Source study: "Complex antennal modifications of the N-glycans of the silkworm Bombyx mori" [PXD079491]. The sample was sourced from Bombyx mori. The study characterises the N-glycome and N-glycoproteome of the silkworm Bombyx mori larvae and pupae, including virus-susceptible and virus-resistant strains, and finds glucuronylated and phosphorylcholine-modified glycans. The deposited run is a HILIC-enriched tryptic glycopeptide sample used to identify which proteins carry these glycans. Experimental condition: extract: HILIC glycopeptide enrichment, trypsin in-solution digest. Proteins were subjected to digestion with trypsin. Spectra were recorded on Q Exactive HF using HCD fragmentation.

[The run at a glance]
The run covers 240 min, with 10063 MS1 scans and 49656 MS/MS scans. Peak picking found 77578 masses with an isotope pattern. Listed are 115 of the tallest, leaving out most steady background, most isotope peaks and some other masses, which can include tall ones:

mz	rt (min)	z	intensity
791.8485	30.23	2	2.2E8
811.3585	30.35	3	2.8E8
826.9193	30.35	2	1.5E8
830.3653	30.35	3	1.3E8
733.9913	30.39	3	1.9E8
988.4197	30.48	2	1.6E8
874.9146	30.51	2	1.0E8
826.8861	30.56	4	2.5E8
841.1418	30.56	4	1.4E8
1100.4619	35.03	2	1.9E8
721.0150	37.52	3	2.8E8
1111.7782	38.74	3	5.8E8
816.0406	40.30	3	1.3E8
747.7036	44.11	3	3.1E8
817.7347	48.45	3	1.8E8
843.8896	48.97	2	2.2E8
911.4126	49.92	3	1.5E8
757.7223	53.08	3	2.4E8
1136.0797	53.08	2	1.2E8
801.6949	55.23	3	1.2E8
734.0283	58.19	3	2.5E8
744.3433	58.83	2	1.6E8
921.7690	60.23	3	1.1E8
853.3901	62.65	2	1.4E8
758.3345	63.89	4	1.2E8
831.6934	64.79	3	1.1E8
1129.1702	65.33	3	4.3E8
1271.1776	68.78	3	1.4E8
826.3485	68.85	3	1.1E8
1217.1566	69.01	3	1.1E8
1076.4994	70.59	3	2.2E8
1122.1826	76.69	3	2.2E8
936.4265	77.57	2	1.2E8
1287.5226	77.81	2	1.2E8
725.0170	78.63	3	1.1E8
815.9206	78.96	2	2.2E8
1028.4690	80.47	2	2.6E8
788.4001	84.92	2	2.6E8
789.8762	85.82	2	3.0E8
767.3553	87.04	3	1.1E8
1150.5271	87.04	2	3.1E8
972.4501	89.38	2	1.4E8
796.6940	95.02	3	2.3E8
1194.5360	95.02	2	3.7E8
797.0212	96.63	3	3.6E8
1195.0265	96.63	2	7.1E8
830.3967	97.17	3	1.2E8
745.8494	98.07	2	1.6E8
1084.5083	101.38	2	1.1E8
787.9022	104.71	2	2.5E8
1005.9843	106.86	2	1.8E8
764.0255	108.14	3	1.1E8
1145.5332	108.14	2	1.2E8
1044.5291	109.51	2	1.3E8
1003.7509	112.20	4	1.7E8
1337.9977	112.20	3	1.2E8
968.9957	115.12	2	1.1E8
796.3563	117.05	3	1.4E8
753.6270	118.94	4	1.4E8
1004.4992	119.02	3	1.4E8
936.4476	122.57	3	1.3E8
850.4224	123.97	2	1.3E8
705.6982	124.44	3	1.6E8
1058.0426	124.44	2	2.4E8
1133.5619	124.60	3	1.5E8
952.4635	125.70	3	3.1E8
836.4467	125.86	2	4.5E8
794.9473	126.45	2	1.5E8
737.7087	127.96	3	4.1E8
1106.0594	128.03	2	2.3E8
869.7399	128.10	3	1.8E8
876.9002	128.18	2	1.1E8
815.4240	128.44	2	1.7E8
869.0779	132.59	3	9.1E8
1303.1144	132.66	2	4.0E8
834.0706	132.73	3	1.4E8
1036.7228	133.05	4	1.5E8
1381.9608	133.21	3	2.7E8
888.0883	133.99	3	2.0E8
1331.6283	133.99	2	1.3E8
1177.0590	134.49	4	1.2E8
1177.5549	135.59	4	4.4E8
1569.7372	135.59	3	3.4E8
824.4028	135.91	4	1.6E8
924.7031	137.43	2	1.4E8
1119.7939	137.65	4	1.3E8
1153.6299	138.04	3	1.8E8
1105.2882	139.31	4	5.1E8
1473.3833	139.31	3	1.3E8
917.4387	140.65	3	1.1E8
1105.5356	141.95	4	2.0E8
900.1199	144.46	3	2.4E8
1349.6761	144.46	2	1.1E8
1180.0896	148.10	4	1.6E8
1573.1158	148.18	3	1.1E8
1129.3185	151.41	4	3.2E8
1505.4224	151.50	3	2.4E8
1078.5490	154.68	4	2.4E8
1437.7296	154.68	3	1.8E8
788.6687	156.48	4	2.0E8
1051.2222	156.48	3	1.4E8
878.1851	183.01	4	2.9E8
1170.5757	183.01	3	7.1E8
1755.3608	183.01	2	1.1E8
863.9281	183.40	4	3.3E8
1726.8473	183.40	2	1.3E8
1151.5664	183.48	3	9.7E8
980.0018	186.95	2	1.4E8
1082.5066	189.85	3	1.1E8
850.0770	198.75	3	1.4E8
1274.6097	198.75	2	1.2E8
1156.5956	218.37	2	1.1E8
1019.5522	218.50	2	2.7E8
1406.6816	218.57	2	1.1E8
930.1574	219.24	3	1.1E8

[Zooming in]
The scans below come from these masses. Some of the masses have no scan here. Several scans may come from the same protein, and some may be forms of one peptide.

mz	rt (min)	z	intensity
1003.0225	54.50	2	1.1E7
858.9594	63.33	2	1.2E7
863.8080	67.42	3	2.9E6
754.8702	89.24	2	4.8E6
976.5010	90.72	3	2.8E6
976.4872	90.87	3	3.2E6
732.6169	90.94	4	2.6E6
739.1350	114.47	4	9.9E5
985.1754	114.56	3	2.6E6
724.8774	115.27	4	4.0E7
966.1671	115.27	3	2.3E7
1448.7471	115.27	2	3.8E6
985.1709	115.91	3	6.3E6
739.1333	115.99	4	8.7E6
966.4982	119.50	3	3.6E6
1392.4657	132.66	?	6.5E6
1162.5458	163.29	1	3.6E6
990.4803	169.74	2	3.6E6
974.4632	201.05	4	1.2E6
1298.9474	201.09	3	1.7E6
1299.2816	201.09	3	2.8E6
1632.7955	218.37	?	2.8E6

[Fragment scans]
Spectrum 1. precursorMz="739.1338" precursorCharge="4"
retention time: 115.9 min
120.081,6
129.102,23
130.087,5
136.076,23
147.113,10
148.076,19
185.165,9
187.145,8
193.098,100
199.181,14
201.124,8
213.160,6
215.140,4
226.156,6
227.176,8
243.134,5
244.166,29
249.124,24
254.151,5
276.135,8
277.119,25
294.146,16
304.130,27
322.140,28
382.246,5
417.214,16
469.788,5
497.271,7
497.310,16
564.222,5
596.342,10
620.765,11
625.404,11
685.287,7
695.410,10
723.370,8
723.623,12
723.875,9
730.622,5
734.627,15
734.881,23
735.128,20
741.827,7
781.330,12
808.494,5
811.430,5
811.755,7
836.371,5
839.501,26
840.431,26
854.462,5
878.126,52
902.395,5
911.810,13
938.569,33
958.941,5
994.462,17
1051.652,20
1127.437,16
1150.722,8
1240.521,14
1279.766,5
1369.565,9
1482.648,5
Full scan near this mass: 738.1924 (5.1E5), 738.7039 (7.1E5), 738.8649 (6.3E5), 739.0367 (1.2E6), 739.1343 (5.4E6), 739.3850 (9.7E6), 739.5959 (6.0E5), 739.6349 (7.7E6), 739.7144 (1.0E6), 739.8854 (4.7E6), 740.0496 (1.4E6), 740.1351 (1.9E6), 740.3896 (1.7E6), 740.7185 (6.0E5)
Potential peptides:
1. [+57.0215]-YTISASNAHGNDSADIEVIVVDKPGVPK, 80%
2. another sequence or form, 20%
From: Hemolin (A0A8R2M820), if the peptide is right
Peak identities: 147.11 y1 | 244.17 y2 | 497.31 y5 | 625.40 y6 | 839.50 y8 | 938.57 y9 | 469.79 y9^2+ | 1051.65 y10 | 1150.72 y11 | 1279.77 y12 | 840.43 y25^3+ | 878.13 y26^3+ | 911.81 y27^3+ | 322.14 b2 | 781.33 b15^2+ | 902.40 b17^2+ | 129.10 y1-H2O | 130.09 y1-NH3 | 226.16 y2-H2O | 382.25 y4-H2O | 304.13 b2-H2O | 417.21 b3-H2O | 193.10 a1 | 294.15 a2 | 734.63 prec-H2O^4+ | 185.17 int VI-CO | 187.15 int TI-CO | 201.12 int IS | 213.16 int VI | 215.14 int TI | 243.13 int IE | 254.15 int PGV | 136.08 Y immonium | 734.88 prec-H2O^4+ M+1 | 735.13 prec-H2O^4+ M+2

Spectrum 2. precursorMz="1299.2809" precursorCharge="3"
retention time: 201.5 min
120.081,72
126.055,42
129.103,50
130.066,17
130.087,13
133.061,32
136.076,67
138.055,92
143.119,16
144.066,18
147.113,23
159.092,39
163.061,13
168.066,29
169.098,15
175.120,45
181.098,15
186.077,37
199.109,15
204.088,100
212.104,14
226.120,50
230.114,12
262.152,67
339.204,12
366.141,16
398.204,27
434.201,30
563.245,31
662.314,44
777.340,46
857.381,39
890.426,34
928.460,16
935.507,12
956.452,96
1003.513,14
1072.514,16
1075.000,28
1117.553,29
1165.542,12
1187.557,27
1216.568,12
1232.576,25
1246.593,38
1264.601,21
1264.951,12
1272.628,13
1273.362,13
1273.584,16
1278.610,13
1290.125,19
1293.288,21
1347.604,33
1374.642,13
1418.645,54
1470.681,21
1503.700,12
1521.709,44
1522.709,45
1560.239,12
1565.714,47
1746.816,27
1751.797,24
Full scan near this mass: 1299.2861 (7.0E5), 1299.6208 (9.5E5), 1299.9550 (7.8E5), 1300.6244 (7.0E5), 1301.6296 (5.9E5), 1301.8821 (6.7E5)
Potential peptides:
1. AGEDFSIHVPYTGFPQPTAQWFADDNLLDVEGDSR via the M+1 peak, 99%
From: Hemolin (A0A8R2M820)
Peak identities: 175.12 y1 | 262.15 y2 | 434.20 y4 | 563.25 y5 | 662.31 y6 | 777.34 y7 | 890.43 y8 | 1003.51 y9 | 1117.55 y10 | 1232.58 y11 | 1347.60 y12 | 1418.65 y13 | 1565.71 y14 | 1751.80 y15 | 1075.00 y19^2+ | 1187.56 y21^2+ | 857.38 b8 | 956.45 b9 | 1216.57 b11 | 1374.64 b13 | 1521.71 b14 | 1746.82 b16 | 1072.51 b20^2+ | 1165.54 b21^2+ | 1503.70 b14-H2O | 230.11 a3 | 928.46 a9 | 181.10 int PT-H2O | 199.11 int PT | 226.12 int PQ | 398.20 int QPTA | 120.08 F immonium | 136.08 Y immonium | 159.09 W immonium | 1522.71 b14 M+1

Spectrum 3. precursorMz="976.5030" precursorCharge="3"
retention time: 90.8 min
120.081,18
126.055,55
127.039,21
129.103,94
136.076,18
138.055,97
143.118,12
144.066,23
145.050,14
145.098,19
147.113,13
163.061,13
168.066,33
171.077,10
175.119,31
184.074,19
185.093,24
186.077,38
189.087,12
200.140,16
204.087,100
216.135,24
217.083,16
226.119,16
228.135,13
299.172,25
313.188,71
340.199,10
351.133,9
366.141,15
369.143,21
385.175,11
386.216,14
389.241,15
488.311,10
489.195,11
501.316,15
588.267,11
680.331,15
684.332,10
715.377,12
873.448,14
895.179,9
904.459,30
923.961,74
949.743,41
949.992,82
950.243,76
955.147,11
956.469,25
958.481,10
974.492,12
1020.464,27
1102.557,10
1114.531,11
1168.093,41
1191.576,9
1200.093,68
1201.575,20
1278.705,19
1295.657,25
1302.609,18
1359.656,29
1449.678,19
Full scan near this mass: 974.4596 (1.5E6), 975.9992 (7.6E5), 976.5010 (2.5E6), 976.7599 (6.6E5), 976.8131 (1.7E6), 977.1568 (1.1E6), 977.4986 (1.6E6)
Potential peptides:
1. SEPSKPTADITIAEQPNKPC[+57.0215]M[+15.9949]DLGGVR, 60%
2. another sequence or form, 40%
From: Hemolin (A0A8R2M820), if the peptide is right
Peak identities: 175.12 y1 | 501.32 y5 | 1020.46 y9 | 1359.66 y12 | 680.33 y12^2+ | 1200.09 y22^2+ | 904.46 y25^3+ | 217.08 b2 | 956.47 y9-CH4SO | 1295.66 y12-CH4SO | 1168.09 y22-CH4SO^2+ | 1191.58 y22-NH3^2+ | 189.09 a2 | 955.15 prec-CH4SO^3+

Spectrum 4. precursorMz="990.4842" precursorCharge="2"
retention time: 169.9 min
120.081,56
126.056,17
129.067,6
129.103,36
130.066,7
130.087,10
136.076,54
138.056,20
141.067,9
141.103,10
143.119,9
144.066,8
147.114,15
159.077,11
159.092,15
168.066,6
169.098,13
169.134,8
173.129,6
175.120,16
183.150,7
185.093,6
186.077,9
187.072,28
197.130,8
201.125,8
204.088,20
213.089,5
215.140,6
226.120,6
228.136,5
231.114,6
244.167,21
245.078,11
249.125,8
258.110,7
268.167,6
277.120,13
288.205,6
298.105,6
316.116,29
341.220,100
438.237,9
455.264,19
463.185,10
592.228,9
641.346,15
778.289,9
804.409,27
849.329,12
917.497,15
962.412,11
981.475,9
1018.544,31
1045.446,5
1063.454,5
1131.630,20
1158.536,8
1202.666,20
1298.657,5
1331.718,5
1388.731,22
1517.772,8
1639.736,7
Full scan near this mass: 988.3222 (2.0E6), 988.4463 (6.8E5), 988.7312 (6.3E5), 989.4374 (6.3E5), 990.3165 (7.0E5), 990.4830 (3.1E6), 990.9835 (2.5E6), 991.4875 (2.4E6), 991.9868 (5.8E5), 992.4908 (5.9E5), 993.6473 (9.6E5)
Potential peptides:
1. ADEFEGEALTLYWNPPK, 99%
From: Hemolin (A0A8R2M820)
Peak identities: 147.11 y1 | 244.17 y2 | 341.22 y3 | 455.26 y4 | 641.35 y5 | 804.41 y6 | 917.50 y7 | 1018.54 y8 | 1131.63 y9 | 1202.67 y10 | 1331.72 y11 | 1388.73 y12 | 1517.77 y13 | 187.07 b2 | 316.12 b3 | 463.19 b4 | 592.23 b5 | 778.29 b7 | 849.33 b8 | 962.41 b9 | 1063.45 b10 | 1639.74 b14 | 129.10 y1-H2O | 130.09 y1-NH3 | 438.24 y4-NH3 | 298.11 b3-H2O | 1045.45 b10-H2O | 1158.54 b11-H2O | 159.08 a2 | 981.48 prec-H2O^2+ | 197.13 int LT-H2O | 215.14 int LT | 245.08 int DE | 249.13 int EF-CO | 258.11 int GEA | 277.12 int EF | 120.08 F immonium | 136.08 Y immonium | 159.09 W immonium

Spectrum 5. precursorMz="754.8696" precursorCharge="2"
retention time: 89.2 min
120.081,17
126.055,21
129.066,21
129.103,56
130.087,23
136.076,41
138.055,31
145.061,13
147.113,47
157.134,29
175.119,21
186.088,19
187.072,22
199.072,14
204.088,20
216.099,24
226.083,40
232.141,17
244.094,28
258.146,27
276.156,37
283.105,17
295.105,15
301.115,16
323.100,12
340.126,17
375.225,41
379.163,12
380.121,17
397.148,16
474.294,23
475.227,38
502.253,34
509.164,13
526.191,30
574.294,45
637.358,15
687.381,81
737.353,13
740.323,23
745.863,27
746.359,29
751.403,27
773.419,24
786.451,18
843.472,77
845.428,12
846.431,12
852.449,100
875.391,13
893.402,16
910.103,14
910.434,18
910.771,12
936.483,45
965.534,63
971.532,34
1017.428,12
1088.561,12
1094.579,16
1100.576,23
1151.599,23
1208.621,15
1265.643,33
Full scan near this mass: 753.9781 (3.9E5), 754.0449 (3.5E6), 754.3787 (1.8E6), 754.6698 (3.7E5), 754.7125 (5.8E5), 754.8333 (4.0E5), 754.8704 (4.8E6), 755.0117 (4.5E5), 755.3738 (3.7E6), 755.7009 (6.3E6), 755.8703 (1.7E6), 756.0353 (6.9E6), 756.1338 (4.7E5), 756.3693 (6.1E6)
Potential peptides:
1. ENGGGEITNYVVEK, 99%
From: Hemolin (A0A8R2M820)
Peak identities: 147.11 y1 | 276.16 y2 | 375.23 y3 | 474.29 y4 | 637.36 y5 | 751.40 y6 | 852.45 y7 | 965.53 y8 | 1094.58 y9 | 1151.60 y10 | 1208.62 y11 | 1265.64 y12 | 244.09 b2 | 301.12 b3 | 129.10 y1-H2O | 130.09 y1-NH3 | 258.15 y2-H2O | 226.08 b2-H2O | 283.11 b3-H2O | 340.13 b4-H2O | 397.15 b5-H2O | 526.19 b6-H2O | 740.32 b8-H2O | 1017.43 b10-H2O | 216.10 a2 | 745.86 prec-H2O^2+ | 746.36 prec-NH3^2+ | 187.07 int GE | 379.16 int TNY | 136.08 Y immonium

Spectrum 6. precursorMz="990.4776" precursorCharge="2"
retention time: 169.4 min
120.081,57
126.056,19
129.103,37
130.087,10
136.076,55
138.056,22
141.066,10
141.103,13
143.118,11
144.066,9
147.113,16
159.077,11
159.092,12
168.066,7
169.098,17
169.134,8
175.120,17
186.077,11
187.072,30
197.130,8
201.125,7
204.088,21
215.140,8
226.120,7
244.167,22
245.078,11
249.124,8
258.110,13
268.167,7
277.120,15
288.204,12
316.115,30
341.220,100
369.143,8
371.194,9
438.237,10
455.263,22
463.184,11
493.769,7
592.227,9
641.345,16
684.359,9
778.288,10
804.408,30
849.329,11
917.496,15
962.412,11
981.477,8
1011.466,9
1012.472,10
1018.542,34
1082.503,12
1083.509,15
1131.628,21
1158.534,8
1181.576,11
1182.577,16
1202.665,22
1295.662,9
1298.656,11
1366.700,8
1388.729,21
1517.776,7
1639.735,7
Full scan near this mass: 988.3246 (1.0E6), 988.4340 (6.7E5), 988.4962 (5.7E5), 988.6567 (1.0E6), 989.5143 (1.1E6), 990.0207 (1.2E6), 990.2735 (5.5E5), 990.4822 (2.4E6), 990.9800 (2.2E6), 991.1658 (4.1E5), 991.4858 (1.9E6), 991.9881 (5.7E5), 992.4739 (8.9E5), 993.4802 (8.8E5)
Same precursor as scan 4. Recurring here: that scan's y5, y6, y7, y8, y9, y10, y12 and y13.
Potential peptides:
1. ADEFEGEALTLYWNPPK, 99%
From: Hemolin (A0A8R2M820)
Peak identities: 147.11 y1 | 244.17 y2 | 341.22 y3 | 455.26 y4 | 641.35 y5 | 804.41 y6 | 917.50 y7 | 1018.54 y8 | 1131.63 y9 | 1202.67 y10 | 1388.73 y12 | 1517.78 y13 | 187.07 b2 | 316.12 b3 | 463.18 b4 | 592.23 b5 | 778.29 b7 | 849.33 b8 | 962.41 b9 | 1639.74 b14 | 129.10 y1-H2O | 130.09 y1-NH3 | 438.24 y4-NH3 | 1158.53 b11-H2O | 159.08 a2 | 981.48 prec-H2O^2+ | 197.13 int LT-H2O | 215.14 int LT | 245.08 int DE | 249.12 int EF-CO | 258.11 int GEA | 277.12 int EF | 371.19 int GEAL | 120.08 F immonium | 136.08 Y immonium | 159.09 W immonium

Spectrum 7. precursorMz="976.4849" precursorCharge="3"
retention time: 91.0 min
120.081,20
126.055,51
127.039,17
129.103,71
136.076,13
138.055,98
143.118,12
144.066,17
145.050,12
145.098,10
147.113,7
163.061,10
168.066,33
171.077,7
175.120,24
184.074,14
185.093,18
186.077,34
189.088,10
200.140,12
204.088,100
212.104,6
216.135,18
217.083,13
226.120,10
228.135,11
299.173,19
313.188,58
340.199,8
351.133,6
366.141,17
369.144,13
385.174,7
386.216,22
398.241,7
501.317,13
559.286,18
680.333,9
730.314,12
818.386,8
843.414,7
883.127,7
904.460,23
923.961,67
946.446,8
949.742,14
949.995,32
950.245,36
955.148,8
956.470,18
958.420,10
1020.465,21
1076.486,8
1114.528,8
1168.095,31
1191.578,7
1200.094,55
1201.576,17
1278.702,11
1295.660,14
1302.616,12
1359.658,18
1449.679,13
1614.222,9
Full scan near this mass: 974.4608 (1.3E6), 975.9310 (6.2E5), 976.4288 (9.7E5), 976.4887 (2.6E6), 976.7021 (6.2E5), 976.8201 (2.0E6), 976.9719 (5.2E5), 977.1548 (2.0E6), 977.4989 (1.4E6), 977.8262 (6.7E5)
Potential peptides:
1. SEPSKPTADITIAEQPNKPC[+57.0215]M[+15.9949]DLGGVR, 60%
2. another sequence or form, 40%
From: Hemolin (A0A8R2M820), if the peptide is right
Peak identities: 175.12 y1 | 501.32 y5 | 1020.47 y9 | 1359.66 y12 | 680.33 y12^2+ | 1200.09 y22^2+ | 904.46 y25^3+ | 217.08 b2 | 956.47 y9-CH4SO | 1295.66 y12-CH4SO | 1168.10 y22-CH4SO^2+ | 1191.58 y22-NH3^2+ | 189.09 a2 | 955.15 prec-CH4SO^3+

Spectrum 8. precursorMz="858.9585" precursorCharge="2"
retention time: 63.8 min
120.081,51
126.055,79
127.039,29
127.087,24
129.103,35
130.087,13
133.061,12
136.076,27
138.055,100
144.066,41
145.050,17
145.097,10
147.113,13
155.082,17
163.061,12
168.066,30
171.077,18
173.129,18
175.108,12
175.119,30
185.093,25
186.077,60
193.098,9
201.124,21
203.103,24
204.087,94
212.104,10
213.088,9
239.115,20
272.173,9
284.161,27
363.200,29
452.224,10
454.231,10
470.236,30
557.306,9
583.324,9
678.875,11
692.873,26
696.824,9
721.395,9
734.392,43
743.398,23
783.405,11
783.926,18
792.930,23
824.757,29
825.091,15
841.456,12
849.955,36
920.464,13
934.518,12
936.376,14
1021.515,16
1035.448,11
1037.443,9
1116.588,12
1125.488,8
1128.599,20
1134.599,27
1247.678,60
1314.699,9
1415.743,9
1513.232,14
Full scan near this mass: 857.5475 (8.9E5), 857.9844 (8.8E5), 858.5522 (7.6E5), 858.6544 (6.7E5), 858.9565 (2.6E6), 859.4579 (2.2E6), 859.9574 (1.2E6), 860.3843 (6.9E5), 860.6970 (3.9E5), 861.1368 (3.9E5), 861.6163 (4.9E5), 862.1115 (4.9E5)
Potential peptides:
1. TTVTSVGHHTIIHTVN, 99%
From: Hemolin (A0A8R2M820)
Peak identities: 133.06 y1 | 470.24 y4 | 583.32 y5 | 934.52 y8 | 1128.60 y10 | 1314.70 y12 | 1415.74 y13 | 203.10 b2 | 783.41 b8 | 920.46 b9 | 1021.52 b10 | 1134.60 b11 | 1247.68 b12 | 692.87 b13^2+ | 743.40 b14^2+ | 792.93 b15^2+ | 452.22 y4-H2O | 185.09 b2-H2O | 284.16 b3-H2O | 1116.59 b11-H2O | 734.39 b14-H2O^2+ | 783.93 b15-H2O^2+ | 175.11 a2 | 849.96 prec-H2O^2+

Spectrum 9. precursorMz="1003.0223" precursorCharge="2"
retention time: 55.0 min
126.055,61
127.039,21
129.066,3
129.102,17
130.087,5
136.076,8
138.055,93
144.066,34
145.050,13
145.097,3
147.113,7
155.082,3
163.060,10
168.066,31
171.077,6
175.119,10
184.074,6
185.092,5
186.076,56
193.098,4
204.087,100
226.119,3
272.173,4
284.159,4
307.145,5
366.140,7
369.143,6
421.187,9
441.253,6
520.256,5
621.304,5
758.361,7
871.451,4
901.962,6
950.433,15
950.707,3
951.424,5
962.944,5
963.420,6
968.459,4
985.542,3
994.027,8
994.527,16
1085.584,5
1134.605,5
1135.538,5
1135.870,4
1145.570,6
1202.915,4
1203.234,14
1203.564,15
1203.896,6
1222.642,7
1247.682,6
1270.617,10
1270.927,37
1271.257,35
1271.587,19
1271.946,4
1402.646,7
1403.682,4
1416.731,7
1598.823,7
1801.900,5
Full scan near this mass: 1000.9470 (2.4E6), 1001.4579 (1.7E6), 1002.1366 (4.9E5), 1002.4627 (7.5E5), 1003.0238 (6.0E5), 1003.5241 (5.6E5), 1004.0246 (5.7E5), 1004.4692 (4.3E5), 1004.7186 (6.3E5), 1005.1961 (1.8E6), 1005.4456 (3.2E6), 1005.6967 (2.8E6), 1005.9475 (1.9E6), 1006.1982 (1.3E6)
Relative to scan 8, this peptide measures about 288.13 Da heavier. Shared peaks include that scan's b11 and b12. Shifted by that mass: scan 8's y1 to 421.19 (y3 here), y4 to 758.36 (y6 here), y5 to 871.45 (y7 here), y8 to 1222.64 (y10 here), y10 to 1416.73 (y12 here).
Potential peptides:
1. TTVTSVGHHTIIHTVNC[+57.0215]K, 90%
From: Hemolin (A0A8R2M820)
Peak identities: 147.11 y1 | 307.15 y2 | 421.19 y3 | 520.26 y4 | 621.30 y5 | 758.36 y6 | 871.45 y7 | 1085.58 y9 | 1222.64 y10 | 1416.73 y12 | 901.96 y16^2+ | 1134.61 b11 | 1247.68 b12 | 129.10 y1-H2O | 130.09 y1-NH3 | 185.09 b2-H2O | 284.16 b3-H2O | 994.03 prec-H2O^2+ | 994.53 prec-H2O^2+ M+1

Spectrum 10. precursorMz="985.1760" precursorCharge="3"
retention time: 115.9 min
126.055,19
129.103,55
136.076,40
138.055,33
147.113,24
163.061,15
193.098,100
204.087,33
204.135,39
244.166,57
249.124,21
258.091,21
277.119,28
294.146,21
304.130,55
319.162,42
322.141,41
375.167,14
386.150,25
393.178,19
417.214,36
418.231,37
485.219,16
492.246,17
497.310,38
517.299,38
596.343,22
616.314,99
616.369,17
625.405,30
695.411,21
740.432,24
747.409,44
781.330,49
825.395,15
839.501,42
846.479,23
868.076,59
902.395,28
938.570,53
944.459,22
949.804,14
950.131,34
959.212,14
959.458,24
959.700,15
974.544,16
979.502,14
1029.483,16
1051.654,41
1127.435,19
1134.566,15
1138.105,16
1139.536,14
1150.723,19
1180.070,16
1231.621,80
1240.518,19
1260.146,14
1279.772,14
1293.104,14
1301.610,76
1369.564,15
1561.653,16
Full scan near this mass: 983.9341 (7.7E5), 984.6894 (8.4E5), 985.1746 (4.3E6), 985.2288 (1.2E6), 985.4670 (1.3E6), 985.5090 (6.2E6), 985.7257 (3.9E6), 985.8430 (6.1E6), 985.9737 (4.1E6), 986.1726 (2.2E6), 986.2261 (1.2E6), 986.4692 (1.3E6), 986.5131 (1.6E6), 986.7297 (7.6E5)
Potential peptides:
1. [+57.0215]-YTISASNAHGNDSADIEVIVVDKPGVPK, 35%
2. another sequence or form, 65%
From: Hemolin (A0A8R2M820), if the peptide is right
Peak identities: 147.11 y1 | 244.17 y2 | 497.31 y5 | 625.41 y6 | 740.43 y7 | 839.50 y8 | 938.57 y9 | 1051.65 y10 | 1150.72 y11 | 1279.77 y12 | 1260.15 y25^2+ | 322.14 b2 | 1561.65 b15 | 781.33 b15^2+ | 902.40 b17^2+ | 129.10 y1-H2O | 304.13 b2-H2O | 417.21 b3-H2O | 193.10 a1 | 294.15 a2 | 979.50 prec-NH3^3+ | 136.08 Y immonium

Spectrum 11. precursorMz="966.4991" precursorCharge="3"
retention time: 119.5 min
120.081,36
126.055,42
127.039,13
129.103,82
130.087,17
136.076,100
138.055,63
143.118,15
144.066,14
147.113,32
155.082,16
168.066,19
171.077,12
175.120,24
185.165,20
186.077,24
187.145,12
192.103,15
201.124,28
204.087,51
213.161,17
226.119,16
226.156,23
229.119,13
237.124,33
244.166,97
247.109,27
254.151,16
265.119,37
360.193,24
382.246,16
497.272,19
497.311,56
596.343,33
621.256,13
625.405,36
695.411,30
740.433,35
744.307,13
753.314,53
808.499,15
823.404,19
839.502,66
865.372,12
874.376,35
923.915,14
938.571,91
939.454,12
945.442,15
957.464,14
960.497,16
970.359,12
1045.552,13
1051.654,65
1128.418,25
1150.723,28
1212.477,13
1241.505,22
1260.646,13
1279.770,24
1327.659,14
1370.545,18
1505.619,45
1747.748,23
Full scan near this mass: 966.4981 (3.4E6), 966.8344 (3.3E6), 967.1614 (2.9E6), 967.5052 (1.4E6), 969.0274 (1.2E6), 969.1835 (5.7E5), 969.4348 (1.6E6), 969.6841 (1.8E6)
Potential peptides:
1. YTISASNAHGN[+0.9840]DSADIEVIVVDKPGVPK, 85%
2. another sequence or form, 15%
From: Hemolin (A0A8R2M820)
Peak identities: 147.11 y1 | 244.17 y2 | 497.31 y5 | 625.41 y6 | 740.43 y7 | 839.50 y8 | 938.57 y9 | 1051.65 y10 | 1150.72 y11 | 1279.77 y12 | 1045.55 y20^2+ | 1260.65 y25^2+ | 265.12 b2 | 945.44 b9 | 1505.62 b15 | 753.31 b15^2+ | 1747.75 b17 | 874.38 b17^2+ | 923.92 b18^2+ | 1327.66 b26^2+ | 129.10 y1-H2O | 130.09 y1-NH3 | 226.16 y2-H2O | 382.25 y4-H2O | 247.11 b2-H2O | 360.19 b3-H2O | 744.31 b15-H2O^2+ | 865.37 b17-H2O^2+ | 237.12 a2 | 960.50 prec-H2O^3+ | 155.08 int PG | 185.17 int VI-CO | 201.12 int IS | 213.16 int VI | 229.12 int DI | 254.15 int PGV | 136.08 Y immonium

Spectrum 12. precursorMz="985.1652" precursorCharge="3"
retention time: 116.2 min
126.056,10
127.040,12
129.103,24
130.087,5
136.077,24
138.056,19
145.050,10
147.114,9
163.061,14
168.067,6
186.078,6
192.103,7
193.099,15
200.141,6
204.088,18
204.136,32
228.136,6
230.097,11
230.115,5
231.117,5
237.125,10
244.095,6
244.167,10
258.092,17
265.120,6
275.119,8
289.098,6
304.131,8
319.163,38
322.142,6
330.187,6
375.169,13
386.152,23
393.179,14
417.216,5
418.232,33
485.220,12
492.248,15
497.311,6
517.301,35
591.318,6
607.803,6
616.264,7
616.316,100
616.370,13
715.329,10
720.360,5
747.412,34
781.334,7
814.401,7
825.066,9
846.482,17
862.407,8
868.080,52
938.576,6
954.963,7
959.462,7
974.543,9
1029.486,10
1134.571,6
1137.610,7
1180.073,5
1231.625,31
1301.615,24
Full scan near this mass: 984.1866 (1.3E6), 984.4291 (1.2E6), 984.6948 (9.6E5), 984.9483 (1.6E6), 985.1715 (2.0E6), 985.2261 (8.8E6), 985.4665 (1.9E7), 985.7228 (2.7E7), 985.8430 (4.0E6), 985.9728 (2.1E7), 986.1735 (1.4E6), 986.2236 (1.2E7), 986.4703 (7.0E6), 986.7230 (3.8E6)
Potential peptides:
1. [+57.0215]-YTISASNAHGNDSADIEVIVVDKPGVPK, 30%
2. another sequence or form, 70%
From: Hemolin (A0A8R2M820), if the peptide is right
Peak identities: 147.11 y1 | 244.17 y2 | 497.31 y5 | 938.58 y9 | 322.14 b2 | 781.33 b15^2+ | 129.10 y1-H2O | 130.09 y1-NH3 | 304.13 b2-H2O | 417.22 b3-H2O | 193.10 a1 | 136.08 Y immonium

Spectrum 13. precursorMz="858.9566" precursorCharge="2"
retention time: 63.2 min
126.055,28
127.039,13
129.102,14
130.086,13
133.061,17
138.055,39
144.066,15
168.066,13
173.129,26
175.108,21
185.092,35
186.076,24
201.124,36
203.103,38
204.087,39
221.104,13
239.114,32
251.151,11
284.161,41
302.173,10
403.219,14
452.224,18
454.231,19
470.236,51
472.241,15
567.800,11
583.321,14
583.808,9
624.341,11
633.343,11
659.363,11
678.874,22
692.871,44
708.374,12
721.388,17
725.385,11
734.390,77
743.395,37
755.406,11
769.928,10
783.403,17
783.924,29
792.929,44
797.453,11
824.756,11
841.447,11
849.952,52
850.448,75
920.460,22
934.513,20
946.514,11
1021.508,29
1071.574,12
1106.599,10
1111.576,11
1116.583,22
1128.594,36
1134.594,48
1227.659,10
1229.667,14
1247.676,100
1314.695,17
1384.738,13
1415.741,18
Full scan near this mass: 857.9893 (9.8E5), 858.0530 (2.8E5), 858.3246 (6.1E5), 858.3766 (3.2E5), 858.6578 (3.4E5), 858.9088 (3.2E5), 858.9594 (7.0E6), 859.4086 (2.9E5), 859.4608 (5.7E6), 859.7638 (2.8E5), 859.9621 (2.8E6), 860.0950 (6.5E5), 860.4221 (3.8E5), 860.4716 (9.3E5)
The same precursor as scan 8. The peaks in common include scan 8's b15^2+, y1, y4, y5, y8, y10, y12 and y13.
Potential peptides:
1. TTVTSVGHHTIIHTVN, 99%
From: Hemolin (A0A8R2M820)
Peak identities: 133.06 y1 | 470.24 y4 | 583.32 y5 | 797.45 y7 | 934.51 y8 | 1071.57 y9 | 1128.59 y10 | 1227.66 y11 | 1314.70 y12 | 1415.74 y13 | 708.37 y13^2+ | 203.10 b2 | 302.17 b3 | 403.22 b4 | 783.40 b8 | 920.46 b9 | 1021.51 b10 | 1134.59 b11 | 567.80 b11^2+ | 1247.68 b12 | 624.34 b12^2+ | 1384.74 b13 | 692.87 b13^2+ | 743.40 b14^2+ | 792.93 b15^2+ | 452.22 y4-H2O | 1111.58 y10-NH3 | 185.09 b2-H2O | 284.16 b3-H2O | 472.24 b5-H2O | 1116.58 b11-H2O | 1229.67 b12-H2O | 734.39 b14-H2O^2+ | 783.92 b15-H2O^2+ | 175.11 a2 | 755.41 a8 | 1106.60 a11 | 849.95 prec-H2O^2+ | 850.45 prec-NH3^2+ | 173.13 int TV-CO | 201.12 int TV | 221.10 int HT-H2O | 239.11 int HT | 251.15 int IH

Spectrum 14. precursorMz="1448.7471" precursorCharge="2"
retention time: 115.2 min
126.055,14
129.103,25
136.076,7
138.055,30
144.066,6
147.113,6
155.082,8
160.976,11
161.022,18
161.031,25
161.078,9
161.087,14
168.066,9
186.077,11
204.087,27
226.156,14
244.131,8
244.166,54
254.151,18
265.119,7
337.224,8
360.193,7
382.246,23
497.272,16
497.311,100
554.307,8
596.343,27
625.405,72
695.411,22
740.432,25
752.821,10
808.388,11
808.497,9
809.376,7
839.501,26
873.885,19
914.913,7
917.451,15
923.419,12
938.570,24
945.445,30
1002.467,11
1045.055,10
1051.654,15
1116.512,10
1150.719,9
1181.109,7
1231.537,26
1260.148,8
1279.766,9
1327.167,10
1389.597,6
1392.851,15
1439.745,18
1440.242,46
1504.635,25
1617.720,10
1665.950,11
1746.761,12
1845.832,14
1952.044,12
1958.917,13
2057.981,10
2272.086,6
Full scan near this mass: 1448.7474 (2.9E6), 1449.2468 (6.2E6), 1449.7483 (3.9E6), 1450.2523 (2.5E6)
Against scan 11, this peptide measures about 1.00 Da lighter. Shared peaks include scan 11's y5, y6, y7, y8, y9, y10, y11 and y12. Moved by the same mass, divided by the ion's charge: that scan's b15 to 1504.64, b15^2+ to 752.82, b17 to 1746.76, b17^2+ to 873.89, b18^2+ to 923.42.
Potential peptides:
1. YTISASNAHGNDSADIEVIVVDKPGVPK, 99%
From: Hemolin (A0A8R2M820)
Peak identities: 147.11 y1 | 244.17 y2 | 497.31 y5 | 625.41 y6 | 740.43 y7 | 839.50 y8 | 938.57 y9 | 1051.65 y10 | 1150.72 y11 | 1279.77 y12 | 1392.85 y13 | 1665.95 y16 | 1952.04 y19 | 1045.06 y20^2+ | 1181.11 y23^2+ | 1260.15 y25^2+ | 265.12 b2 | 808.39 b8 | 945.45 b9 | 1002.47 b10 | 1116.51 b11 | 1231.54 b12 | 1389.60 b14 | 1504.64 b15 | 752.82 b15^2+ | 1617.72 b16 | 1746.76 b17 | 873.89 b17^2+ | 1845.83 b18 | 923.42 b18^2+ | 1958.92 b19 | 2057.98 b20 | 2272.09 b22 | 1327.17 b26^2+ | 129.10 y1-H2O | 226.16 y2-H2O | 382.25 y4-H2O | 360.19 b3-H2O | 914.91 b18-NH3^2+ | 917.45 a9 | 1439.75 prec-H2O^2+ | 1440.24 prec-NH3^2+ | 155.08 int PG | 244.13 int DK | 254.15 int PGV | 136.08 Y immonium

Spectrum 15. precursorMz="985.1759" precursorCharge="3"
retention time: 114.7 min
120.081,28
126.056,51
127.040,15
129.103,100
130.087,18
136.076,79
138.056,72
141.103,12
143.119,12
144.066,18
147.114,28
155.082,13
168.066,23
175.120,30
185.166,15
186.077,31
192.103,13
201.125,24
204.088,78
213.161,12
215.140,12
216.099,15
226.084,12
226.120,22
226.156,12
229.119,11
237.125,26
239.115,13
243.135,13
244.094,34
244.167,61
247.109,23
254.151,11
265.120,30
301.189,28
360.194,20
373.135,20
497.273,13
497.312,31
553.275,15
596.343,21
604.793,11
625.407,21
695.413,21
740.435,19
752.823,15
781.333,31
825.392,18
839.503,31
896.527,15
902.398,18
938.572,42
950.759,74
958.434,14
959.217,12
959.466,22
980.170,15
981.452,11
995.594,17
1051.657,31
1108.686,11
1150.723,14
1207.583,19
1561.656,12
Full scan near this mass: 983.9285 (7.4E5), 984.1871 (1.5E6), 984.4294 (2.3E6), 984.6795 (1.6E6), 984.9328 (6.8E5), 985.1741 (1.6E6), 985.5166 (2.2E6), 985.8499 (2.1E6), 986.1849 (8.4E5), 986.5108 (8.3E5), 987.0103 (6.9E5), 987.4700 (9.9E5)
Potential peptides:
1. YTISASNAH[+57.0215]GNDSADIEVIVVDKPGVPK, 25%
2. another sequence or form, 75%
From: Hemolin (A0A8R2M820), if the peptide is right
Peak identities: 147.11 y1 | 244.17 y2 | 497.31 y5 | 625.41 y6 | 740.44 y7 | 839.50 y8 | 938.57 y9 | 1051.66 y10 | 1150.72 y11 | 265.12 b2 | 1561.66 b15 | 781.33 b15^2+ | 902.40 b17^2+ | 129.10 y1-H2O | 130.09 y1-NH3 | 226.16 y2-H2O | 247.11 b2-H2O | 360.19 b3-H2O | 237.13 a2 | 254.15 int PGV | 136.08 Y immonium

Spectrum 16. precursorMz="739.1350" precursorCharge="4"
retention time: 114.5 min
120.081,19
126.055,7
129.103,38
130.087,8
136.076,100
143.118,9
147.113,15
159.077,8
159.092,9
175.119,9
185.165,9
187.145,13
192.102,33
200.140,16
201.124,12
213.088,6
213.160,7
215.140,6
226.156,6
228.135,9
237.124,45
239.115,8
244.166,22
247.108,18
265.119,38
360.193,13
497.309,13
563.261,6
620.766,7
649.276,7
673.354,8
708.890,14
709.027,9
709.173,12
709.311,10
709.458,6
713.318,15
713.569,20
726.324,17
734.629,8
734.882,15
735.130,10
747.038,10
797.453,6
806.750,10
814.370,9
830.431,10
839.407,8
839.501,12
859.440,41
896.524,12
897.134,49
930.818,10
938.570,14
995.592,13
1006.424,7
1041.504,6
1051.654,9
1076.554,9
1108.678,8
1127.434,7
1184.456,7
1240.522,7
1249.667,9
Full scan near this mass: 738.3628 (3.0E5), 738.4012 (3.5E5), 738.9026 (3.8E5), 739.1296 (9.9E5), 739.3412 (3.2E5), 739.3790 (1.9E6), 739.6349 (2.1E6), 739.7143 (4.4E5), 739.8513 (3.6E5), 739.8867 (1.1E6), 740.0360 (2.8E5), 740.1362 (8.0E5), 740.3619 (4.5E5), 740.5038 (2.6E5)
Potential peptides:
1. YTISASNAHGNDSADIEVIVVD[+57.0215]KPGVPK, 15%
2. YTISASNAHGNDSADIEVIVVDK[+57.0215]PGVPK, 15%
3. another sequence or form, 70%
Same sequence; the site is what is uncertain.
From: Hemolin (A0A8R2M820), if the peptide is right
Peak identities for the leading candidate: 147.11 y1 | 244.17 y2 | 497.31 y5 | 797.45 y7 | 896.52 y8 | 995.59 y9 | 1108.68 y10 | 806.75 y23^3+ | 830.43 y24^3+ | 859.44 y25^3+ | 897.13 y26^3+ | 930.82 y27^3+ | 265.12 b2 | 129.10 y1-H2O | 130.09 y1-NH3 | 226.16 y2-H2O | 247.11 b2-H2O | 360.19 b3-H2O | 237.12 a2 | 734.63 prec-H2O^4+ | 159.08 int SA | 185.17 int VI-CO | 187.15 int TI-CO | 201.12 int IS | 213.16 int VI | 215.14 int TI | 136.08 Y immonium | 734.88 prec-H2O^4+ M+1 | 735.13 prec-H2O^4+ M+2

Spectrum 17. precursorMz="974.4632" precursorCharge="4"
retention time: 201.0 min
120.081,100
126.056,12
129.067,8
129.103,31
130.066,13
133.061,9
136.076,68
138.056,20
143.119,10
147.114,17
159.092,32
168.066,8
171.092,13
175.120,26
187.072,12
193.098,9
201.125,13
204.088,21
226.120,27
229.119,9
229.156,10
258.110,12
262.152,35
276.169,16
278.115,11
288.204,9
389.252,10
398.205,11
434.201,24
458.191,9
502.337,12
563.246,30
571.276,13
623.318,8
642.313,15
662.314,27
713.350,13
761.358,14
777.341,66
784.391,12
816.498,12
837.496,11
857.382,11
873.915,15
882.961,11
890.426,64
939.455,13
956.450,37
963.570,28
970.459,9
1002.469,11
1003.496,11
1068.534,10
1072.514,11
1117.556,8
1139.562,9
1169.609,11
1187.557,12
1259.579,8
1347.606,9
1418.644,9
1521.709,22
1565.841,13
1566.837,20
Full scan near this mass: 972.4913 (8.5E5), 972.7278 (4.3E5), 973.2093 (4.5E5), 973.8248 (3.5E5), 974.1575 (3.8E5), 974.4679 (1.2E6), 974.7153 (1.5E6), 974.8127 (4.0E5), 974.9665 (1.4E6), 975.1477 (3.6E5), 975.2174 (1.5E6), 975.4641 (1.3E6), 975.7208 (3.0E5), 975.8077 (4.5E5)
Potential peptides:
1. AGEDFSIHVPYTGFPQPTAQWFADDNLLDVEGDSR, 99%
From: Hemolin (A0A8R2M820)
Peak identities: 175.12 y1 | 262.15 y2 | 434.20 y4 | 563.25 y5 | 662.31 y6 | 777.34 y7 | 890.43 y8 | 1117.56 y10 | 1347.61 y12 | 1418.64 y13 | 1187.56 y21^2+ | 129.07 b2 | 258.11 b3 | 857.38 b8 | 956.45 b9 | 1521.71 b14 | 761.36 b14^2+ | 873.92 b16^2+ | 1072.51 b20^2+ | 187.07 int GE | 201.13 int SI | 226.12 int PQ | 229.12 int LD | 398.21 int QPTA | 458.19 int DDNL | 623.32 int PQPTAQ | 120.08 F immonium | 136.08 Y immonium | 159.09 W immonium

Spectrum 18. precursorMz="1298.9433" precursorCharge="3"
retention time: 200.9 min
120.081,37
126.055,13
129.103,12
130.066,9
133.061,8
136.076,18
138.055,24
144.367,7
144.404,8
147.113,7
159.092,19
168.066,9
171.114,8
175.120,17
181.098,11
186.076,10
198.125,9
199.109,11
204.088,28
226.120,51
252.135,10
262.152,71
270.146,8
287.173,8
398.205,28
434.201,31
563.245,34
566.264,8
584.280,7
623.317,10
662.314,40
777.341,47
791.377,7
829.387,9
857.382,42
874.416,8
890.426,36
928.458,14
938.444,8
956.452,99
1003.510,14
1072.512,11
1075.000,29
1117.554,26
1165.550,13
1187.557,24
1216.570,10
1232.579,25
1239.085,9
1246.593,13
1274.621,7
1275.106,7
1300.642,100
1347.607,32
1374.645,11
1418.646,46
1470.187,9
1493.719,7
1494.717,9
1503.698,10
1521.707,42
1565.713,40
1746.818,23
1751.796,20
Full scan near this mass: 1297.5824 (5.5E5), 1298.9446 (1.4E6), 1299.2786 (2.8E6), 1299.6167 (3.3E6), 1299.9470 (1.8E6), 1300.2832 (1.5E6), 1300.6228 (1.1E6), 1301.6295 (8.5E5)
Same neutral mass as scan 17, in a different charge state and at about the same time. Shared peaks include that scan's y5, y6, y7, y8, y10, y12, y13 and y21^2+.
Potential peptides:
1. AGEDFSIHVPYTGFPQPTAQWFADDNLLDVEGDSR, 99%
From: Hemolin (A0A8R2M820)
Peak identities: 175.12 y1 | 262.15 y2 | 434.20 y4 | 563.25 y5 | 662.31 y6 | 777.34 y7 | 890.43 y8 | 1003.51 y9 | 1117.55 y10 | 1232.58 y11 | 1347.61 y12 | 1418.65 y13 | 1565.71 y14 | 1751.80 y15 | 1075.00 y19^2+ | 1187.56 y21^2+ | 1470.19 y26^2+ | 857.38 b8 | 956.45 b9 | 1216.57 b11 | 1374.65 b13 | 1521.71 b14 | 1746.82 b16 | 1072.51 b20^2+ | 1165.55 b21^2+ | 1239.09 b22^2+ | 938.44 b9-H2O | 1503.70 b14-H2O | 829.39 a8 | 928.46 a9 | 1493.72 a14 | 171.11 int PT-CO | 181.10 int PT-H2O | 198.13 int PQ-CO | 199.11 int PT | 226.12 int PQ | 252.14 int PTA-H2O | 270.15 int PTA | 398.21 int QPTA | 566.26 int PYTGF | 623.32 int PQPTAQ | 120.08 F immonium | 136.08 Y immonium | 159.09 W immonium | 1494.72 a14 M+1

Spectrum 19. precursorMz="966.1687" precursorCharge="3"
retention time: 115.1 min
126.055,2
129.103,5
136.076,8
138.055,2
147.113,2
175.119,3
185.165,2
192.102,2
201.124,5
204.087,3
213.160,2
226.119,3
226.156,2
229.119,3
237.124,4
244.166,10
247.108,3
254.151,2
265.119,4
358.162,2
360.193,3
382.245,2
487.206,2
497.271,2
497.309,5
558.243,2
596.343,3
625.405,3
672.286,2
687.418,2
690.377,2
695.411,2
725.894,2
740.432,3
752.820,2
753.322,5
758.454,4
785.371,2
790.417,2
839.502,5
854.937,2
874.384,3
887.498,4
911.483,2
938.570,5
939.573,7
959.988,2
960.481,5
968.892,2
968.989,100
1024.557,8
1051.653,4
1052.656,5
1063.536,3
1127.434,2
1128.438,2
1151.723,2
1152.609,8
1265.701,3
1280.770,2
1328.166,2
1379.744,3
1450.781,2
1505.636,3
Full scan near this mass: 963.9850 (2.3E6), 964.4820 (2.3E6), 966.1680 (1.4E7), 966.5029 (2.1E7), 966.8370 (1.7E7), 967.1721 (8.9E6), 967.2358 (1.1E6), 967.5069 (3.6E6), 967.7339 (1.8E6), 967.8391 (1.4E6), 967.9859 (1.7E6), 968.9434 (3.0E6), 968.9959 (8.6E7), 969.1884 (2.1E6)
The same neutral mass as scan 14, at another charge and at about the same time. Recurring here: that scan's y1, y2, y5, y6, y7, y8, y9 and y10.
Potential peptides:
1. YTISASNAHGNDSADIEVIVVDKPGVPK, 90%
From: Hemolin (A0A8R2M820)
Peak identities: 147.11 y1 | 244.17 y2 | 497.31 y5 | 625.41 y6 | 740.43 y7 | 839.50 y8 | 938.57 y9 | 1051.65 y10 | 265.12 b2 | 752.82 b15^2+ | 129.10 y1-H2O | 226.16 y2-H2O | 382.25 y4-H2O | 247.11 b2-H2O | 360.19 b3-H2O | 237.12 a2 | 960.48 prec-NH3^3+ | 254.15 int PGV | 358.16 int DIE | 136.08 Y immonium | 1052.66 y10 M+1

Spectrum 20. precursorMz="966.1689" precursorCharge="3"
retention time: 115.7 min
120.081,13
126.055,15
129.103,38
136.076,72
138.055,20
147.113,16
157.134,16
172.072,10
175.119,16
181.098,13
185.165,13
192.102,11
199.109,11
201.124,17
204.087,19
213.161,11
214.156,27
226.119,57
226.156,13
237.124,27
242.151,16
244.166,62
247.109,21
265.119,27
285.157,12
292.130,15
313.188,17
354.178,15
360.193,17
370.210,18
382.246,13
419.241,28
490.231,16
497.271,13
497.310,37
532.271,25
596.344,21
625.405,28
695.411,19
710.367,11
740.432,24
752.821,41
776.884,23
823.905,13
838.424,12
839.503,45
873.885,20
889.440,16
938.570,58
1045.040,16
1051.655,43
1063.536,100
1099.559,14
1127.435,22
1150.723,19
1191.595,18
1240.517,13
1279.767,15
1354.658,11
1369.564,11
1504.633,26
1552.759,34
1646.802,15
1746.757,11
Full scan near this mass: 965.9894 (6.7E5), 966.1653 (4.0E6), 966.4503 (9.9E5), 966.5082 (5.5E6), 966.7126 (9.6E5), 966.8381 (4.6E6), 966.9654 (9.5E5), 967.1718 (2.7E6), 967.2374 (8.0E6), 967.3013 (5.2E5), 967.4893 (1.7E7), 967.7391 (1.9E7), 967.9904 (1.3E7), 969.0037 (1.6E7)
Same precursor as scan 19. Shared peaks include that scan's y1, y2, y5, y6, y7, y8, y9 and y10.
Potential peptides:
1. YTISASNAHGNDSADIEVIVVDKPGVPK, 90%
From: Hemolin (A0A8R2M820)
Peak identities: 147.11 y1 | 244.17 y2 | 497.31 y5 | 625.41 y6 | 740.43 y7 | 839.50 y8 | 938.57 y9 | 1051.66 y10 | 1150.72 y11 | 1279.77 y12 | 265.12 b2 | 1504.63 b15 | 752.82 b15^2+ | 1746.76 b17 | 873.89 b17^2+ | 129.10 y1-H2O | 226.16 y2-H2O | 382.25 y4-H2O | 247.11 b2-H2O | 360.19 b3-H2O | 1191.60 b23-H2O^2+ | 237.12 a2 | 172.07 int GN | 185.17 int VI-CO | 201.12 int IS | 213.16 int VI | 136.08 Y immonium

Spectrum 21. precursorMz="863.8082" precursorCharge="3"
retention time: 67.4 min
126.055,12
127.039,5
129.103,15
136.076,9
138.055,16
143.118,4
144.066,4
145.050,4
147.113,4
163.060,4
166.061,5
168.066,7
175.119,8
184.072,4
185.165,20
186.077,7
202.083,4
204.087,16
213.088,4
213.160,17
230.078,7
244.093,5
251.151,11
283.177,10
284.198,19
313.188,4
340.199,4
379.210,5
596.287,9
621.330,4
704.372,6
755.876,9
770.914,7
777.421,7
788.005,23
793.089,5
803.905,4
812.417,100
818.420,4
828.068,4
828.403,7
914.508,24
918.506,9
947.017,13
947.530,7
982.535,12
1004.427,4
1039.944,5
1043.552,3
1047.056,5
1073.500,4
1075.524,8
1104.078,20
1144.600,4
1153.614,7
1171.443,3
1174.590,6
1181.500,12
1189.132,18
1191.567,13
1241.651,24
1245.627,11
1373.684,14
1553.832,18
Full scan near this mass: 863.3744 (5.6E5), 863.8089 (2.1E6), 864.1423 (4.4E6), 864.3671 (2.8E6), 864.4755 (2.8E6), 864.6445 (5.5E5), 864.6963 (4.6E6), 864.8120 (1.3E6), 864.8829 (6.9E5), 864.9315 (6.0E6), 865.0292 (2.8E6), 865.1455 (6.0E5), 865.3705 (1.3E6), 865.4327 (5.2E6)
Potential peptides:
1. VIAVNEAGPGKPSKPTEPITAQTQR, 99%
From: Hemolin (A0A8R2M820)
Peak identities: 175.12 y1 | 704.37 y6 | 914.51 y8 | 1043.55 y9 | 1144.60 y10 | 1241.65 y11 | 621.33 y11^2+ | 1553.83 y14 | 777.42 y14^2+ | 918.51 y17^2+ | 947.02 y18^2+ | 982.54 y19^2+ | 1047.06 y20^2+ | 1104.08 y21^2+ | 1153.61 y22^2+ | 1189.13 y23^2+ | 793.09 y23^3+ | 213.16 b2 | 284.20 b3 | 185.17 a2 | 283.18 int PGK | 313.19 int KPS | 340.20 int GPGK

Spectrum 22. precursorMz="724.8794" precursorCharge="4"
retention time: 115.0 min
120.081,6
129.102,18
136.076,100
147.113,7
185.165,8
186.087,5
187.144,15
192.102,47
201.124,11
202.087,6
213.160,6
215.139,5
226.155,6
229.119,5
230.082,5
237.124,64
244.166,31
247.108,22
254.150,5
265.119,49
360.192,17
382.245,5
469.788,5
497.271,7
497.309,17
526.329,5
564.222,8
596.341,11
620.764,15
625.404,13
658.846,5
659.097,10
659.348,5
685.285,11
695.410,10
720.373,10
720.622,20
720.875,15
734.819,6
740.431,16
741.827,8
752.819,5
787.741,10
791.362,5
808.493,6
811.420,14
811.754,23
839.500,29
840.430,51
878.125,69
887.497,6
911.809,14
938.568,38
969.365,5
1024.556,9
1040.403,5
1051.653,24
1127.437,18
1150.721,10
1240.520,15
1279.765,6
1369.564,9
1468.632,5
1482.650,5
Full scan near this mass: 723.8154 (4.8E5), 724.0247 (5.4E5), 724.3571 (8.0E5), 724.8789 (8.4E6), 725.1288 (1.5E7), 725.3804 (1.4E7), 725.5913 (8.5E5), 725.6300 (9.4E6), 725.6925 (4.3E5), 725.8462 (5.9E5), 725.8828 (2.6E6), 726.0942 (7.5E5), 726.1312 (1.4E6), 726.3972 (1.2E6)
Same neutral mass as scan 20, at another charge. The peaks in common include scan 20's y5, y6, y7, y8, y9, y10, y11 and y12.
Potential peptides:
1. YTISASNAHGNDSADIEVIVVDKPGVPK, 99%
From: Hemolin (A0A8R2M820)
Peak identities: 147.11 y1 | 244.17 y2 | 497.31 y5 | 625.40 y6 | 740.43 y7 | 839.50 y8 | 938.57 y9 | 469.79 y9^2+ | 1051.65 y10 | 526.33 y10^2+ | 1150.72 y11 | 1279.77 y12 | 787.74 y23^3+ | 811.42 y24^3+ | 840.43 y25^3+ | 878.13 y26^3+ | 658.85 y26^4+ | 911.81 y27^3+ | 265.12 b2 | 752.82 b15^2+ | 129.10 y1-H2O | 226.16 y2-H2O | 382.25 y4-H2O | 247.11 b2-H2O | 360.19 b3-H2O | 791.36 b8-NH3 | 237.12 a2 | 720.37 prec-H2O^4+ | 720.62 prec-NH3^4+ | 185.17 int VI-CO | 186.09 int NA | 187.14 int TI-CO | 201.12 int IS | 213.16 int VI | 215.14 int TI | 229.12 int DI | 254.15 int PGV | 136.08 Y immonium | 659.10 y26^4+ M+1 | 659.35 y26^4+ M+2 | 720.88 prec-NH3^4+ M+1 | 811.75 y24^3+ M+1

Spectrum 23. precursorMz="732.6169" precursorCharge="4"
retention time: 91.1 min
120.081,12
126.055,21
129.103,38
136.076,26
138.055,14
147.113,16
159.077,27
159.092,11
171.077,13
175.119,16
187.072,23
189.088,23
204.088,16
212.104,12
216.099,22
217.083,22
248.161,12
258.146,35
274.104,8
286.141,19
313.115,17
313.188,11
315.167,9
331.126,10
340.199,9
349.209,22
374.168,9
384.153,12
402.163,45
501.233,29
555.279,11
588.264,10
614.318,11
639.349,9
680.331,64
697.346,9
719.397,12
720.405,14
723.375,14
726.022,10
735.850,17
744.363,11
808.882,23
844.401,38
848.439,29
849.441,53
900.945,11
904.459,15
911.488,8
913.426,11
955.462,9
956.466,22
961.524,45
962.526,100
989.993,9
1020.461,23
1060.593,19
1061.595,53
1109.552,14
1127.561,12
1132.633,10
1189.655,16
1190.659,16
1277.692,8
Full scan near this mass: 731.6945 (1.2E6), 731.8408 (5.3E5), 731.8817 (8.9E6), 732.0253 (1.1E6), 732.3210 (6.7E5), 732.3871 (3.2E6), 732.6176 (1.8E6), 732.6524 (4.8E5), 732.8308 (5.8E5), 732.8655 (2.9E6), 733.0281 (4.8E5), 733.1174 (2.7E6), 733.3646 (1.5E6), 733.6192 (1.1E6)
Potential peptides:
1. SEPSKPTADITIAEQPNKPC[+57.0215]M[+15.9949]DLGGVR, 90%
From: Hemolin (A0A8R2M820)
Peak identities: 175.12 y1 | 1020.46 y9 | 680.33 y12^2+ | 744.36 y13^2+ | 808.88 y14^2+ | 844.40 y15^2+ | 900.95 y16^2+ | 904.46 y25^3+ | 217.08 b2 | 913.43 b9 | 1127.56 b11 | 956.47 y9-CH4SO | 735.85 y13-NH3^2+ | 1109.55 b11-H2O | 555.28 b11-H2O^2+ | 189.09 a2 | 286.14 a3 | 313.19 int PSK | 340.20 int PNK
Likely also present: DASGAVIEEQITTK [z=2] - 147.11 y1 | 187.07 b2 | 248.16 y2 | 274.10 b3 | 331.13 b4 | 349.21 y3 | 402.16 b5 | 501.23 b6 | 614.32 b7 | 719.40 y6 | 848.44 y7 | 961.52 y8 | 1060.59 y9

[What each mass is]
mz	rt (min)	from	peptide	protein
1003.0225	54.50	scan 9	TTVTSVGHHTIIHTVNC[+57.0215]K	Hemolin (A0A8R2M820)
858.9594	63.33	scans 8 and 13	TTVTSVGHHTIIHTVN	Hemolin (A0A8R2M820)
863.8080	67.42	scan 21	VIAVNEAGPGKPSKPTEPITAQTQR	Hemolin (A0A8R2M820)
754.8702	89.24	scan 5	ENGGGEITNYVVEK	Hemolin (A0A8R2M820)
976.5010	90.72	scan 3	SEPSKPTADITIAEQPNKPC[+57.0215]M[+15.9949]DLGGVR (uncertain)	Hemolin (A0A8R2M820), if the peptide is right
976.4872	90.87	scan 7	SEPSKPTADITIAEQPNKPC[+57.0215]M[+15.9949]DLGGVR (uncertain)	Hemolin (A0A8R2M820), if the peptide is right
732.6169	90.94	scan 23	SEPSKPTADITIAEQPNKPC[+57.0215]M[+15.9949]DLGGVR	Hemolin (A0A8R2M820)
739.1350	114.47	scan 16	YTISASNAHGNDSADIEVIVVD[+57.0215]KPGVPK (only a guess)	Hemolin (A0A8R2M820), if the peptide is right
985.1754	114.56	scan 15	YTISASNAH[+57.0215]GNDSADIEVIVVDKPGVPK (only a guess)	Hemolin (A0A8R2M820), if the peptide is right
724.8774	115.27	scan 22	YTISASNAHGNDSADIEVIVVDKPGVPK	Hemolin (A0A8R2M820)
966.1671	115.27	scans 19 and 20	YTISASNAHGNDSADIEVIVVDKPGVPK	Hemolin (A0A8R2M820)
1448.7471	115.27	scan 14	YTISASNAHGNDSADIEVIVVDKPGVPK	Hemolin (A0A8R2M820)
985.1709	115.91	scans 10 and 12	[+57.0215]-YTISASNAHGNDSADIEVIVVDKPGVPK (only a guess)	Hemolin (A0A8R2M820), if the peptide is right
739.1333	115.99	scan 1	[+57.0215]-YTISASNAHGNDSADIEVIVVDKPGVPK (uncertain)	Hemolin (A0A8R2M820), if the peptide is right
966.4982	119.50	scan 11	YTISASNAHGN[+0.9840]DSADIEVIVVDKPGVPK	Hemolin (A0A8R2M820)
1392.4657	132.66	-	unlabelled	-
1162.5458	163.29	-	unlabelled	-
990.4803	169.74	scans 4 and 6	ADEFEGEALTLYWNPPK	Hemolin (A0A8R2M820)
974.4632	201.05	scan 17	AGEDFSIHVPYTGFPQPTAQWFADDNLLDVEGDSR	Hemolin (A0A8R2M820)
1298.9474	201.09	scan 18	AGEDFSIHVPYTGFPQPTAQWFADDNLLDVEGDSR	Hemolin (A0A8R2M820)
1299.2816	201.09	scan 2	AGEDFSIHVPYTGFPQPTAQWFADDNLLDVEGDSR via the M+1 peak	Hemolin (A0A8R2M820)
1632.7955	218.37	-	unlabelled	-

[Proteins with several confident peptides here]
- Scans 2, 4, 5, 6, 8, 9, 11, 13, 14, 17, 18, 19, 20, 21, 22 and 23: 8 peptides of Hemolin (A0A8R2M820). These scans cover residues 6866-6883, 7191-7218, 7387-7411, 7497-7523, 7529-7563 and 7619-7649 of its 9878 residues. Scans 1, 3, 7, 10, 12, 15 and 16 may belong here too.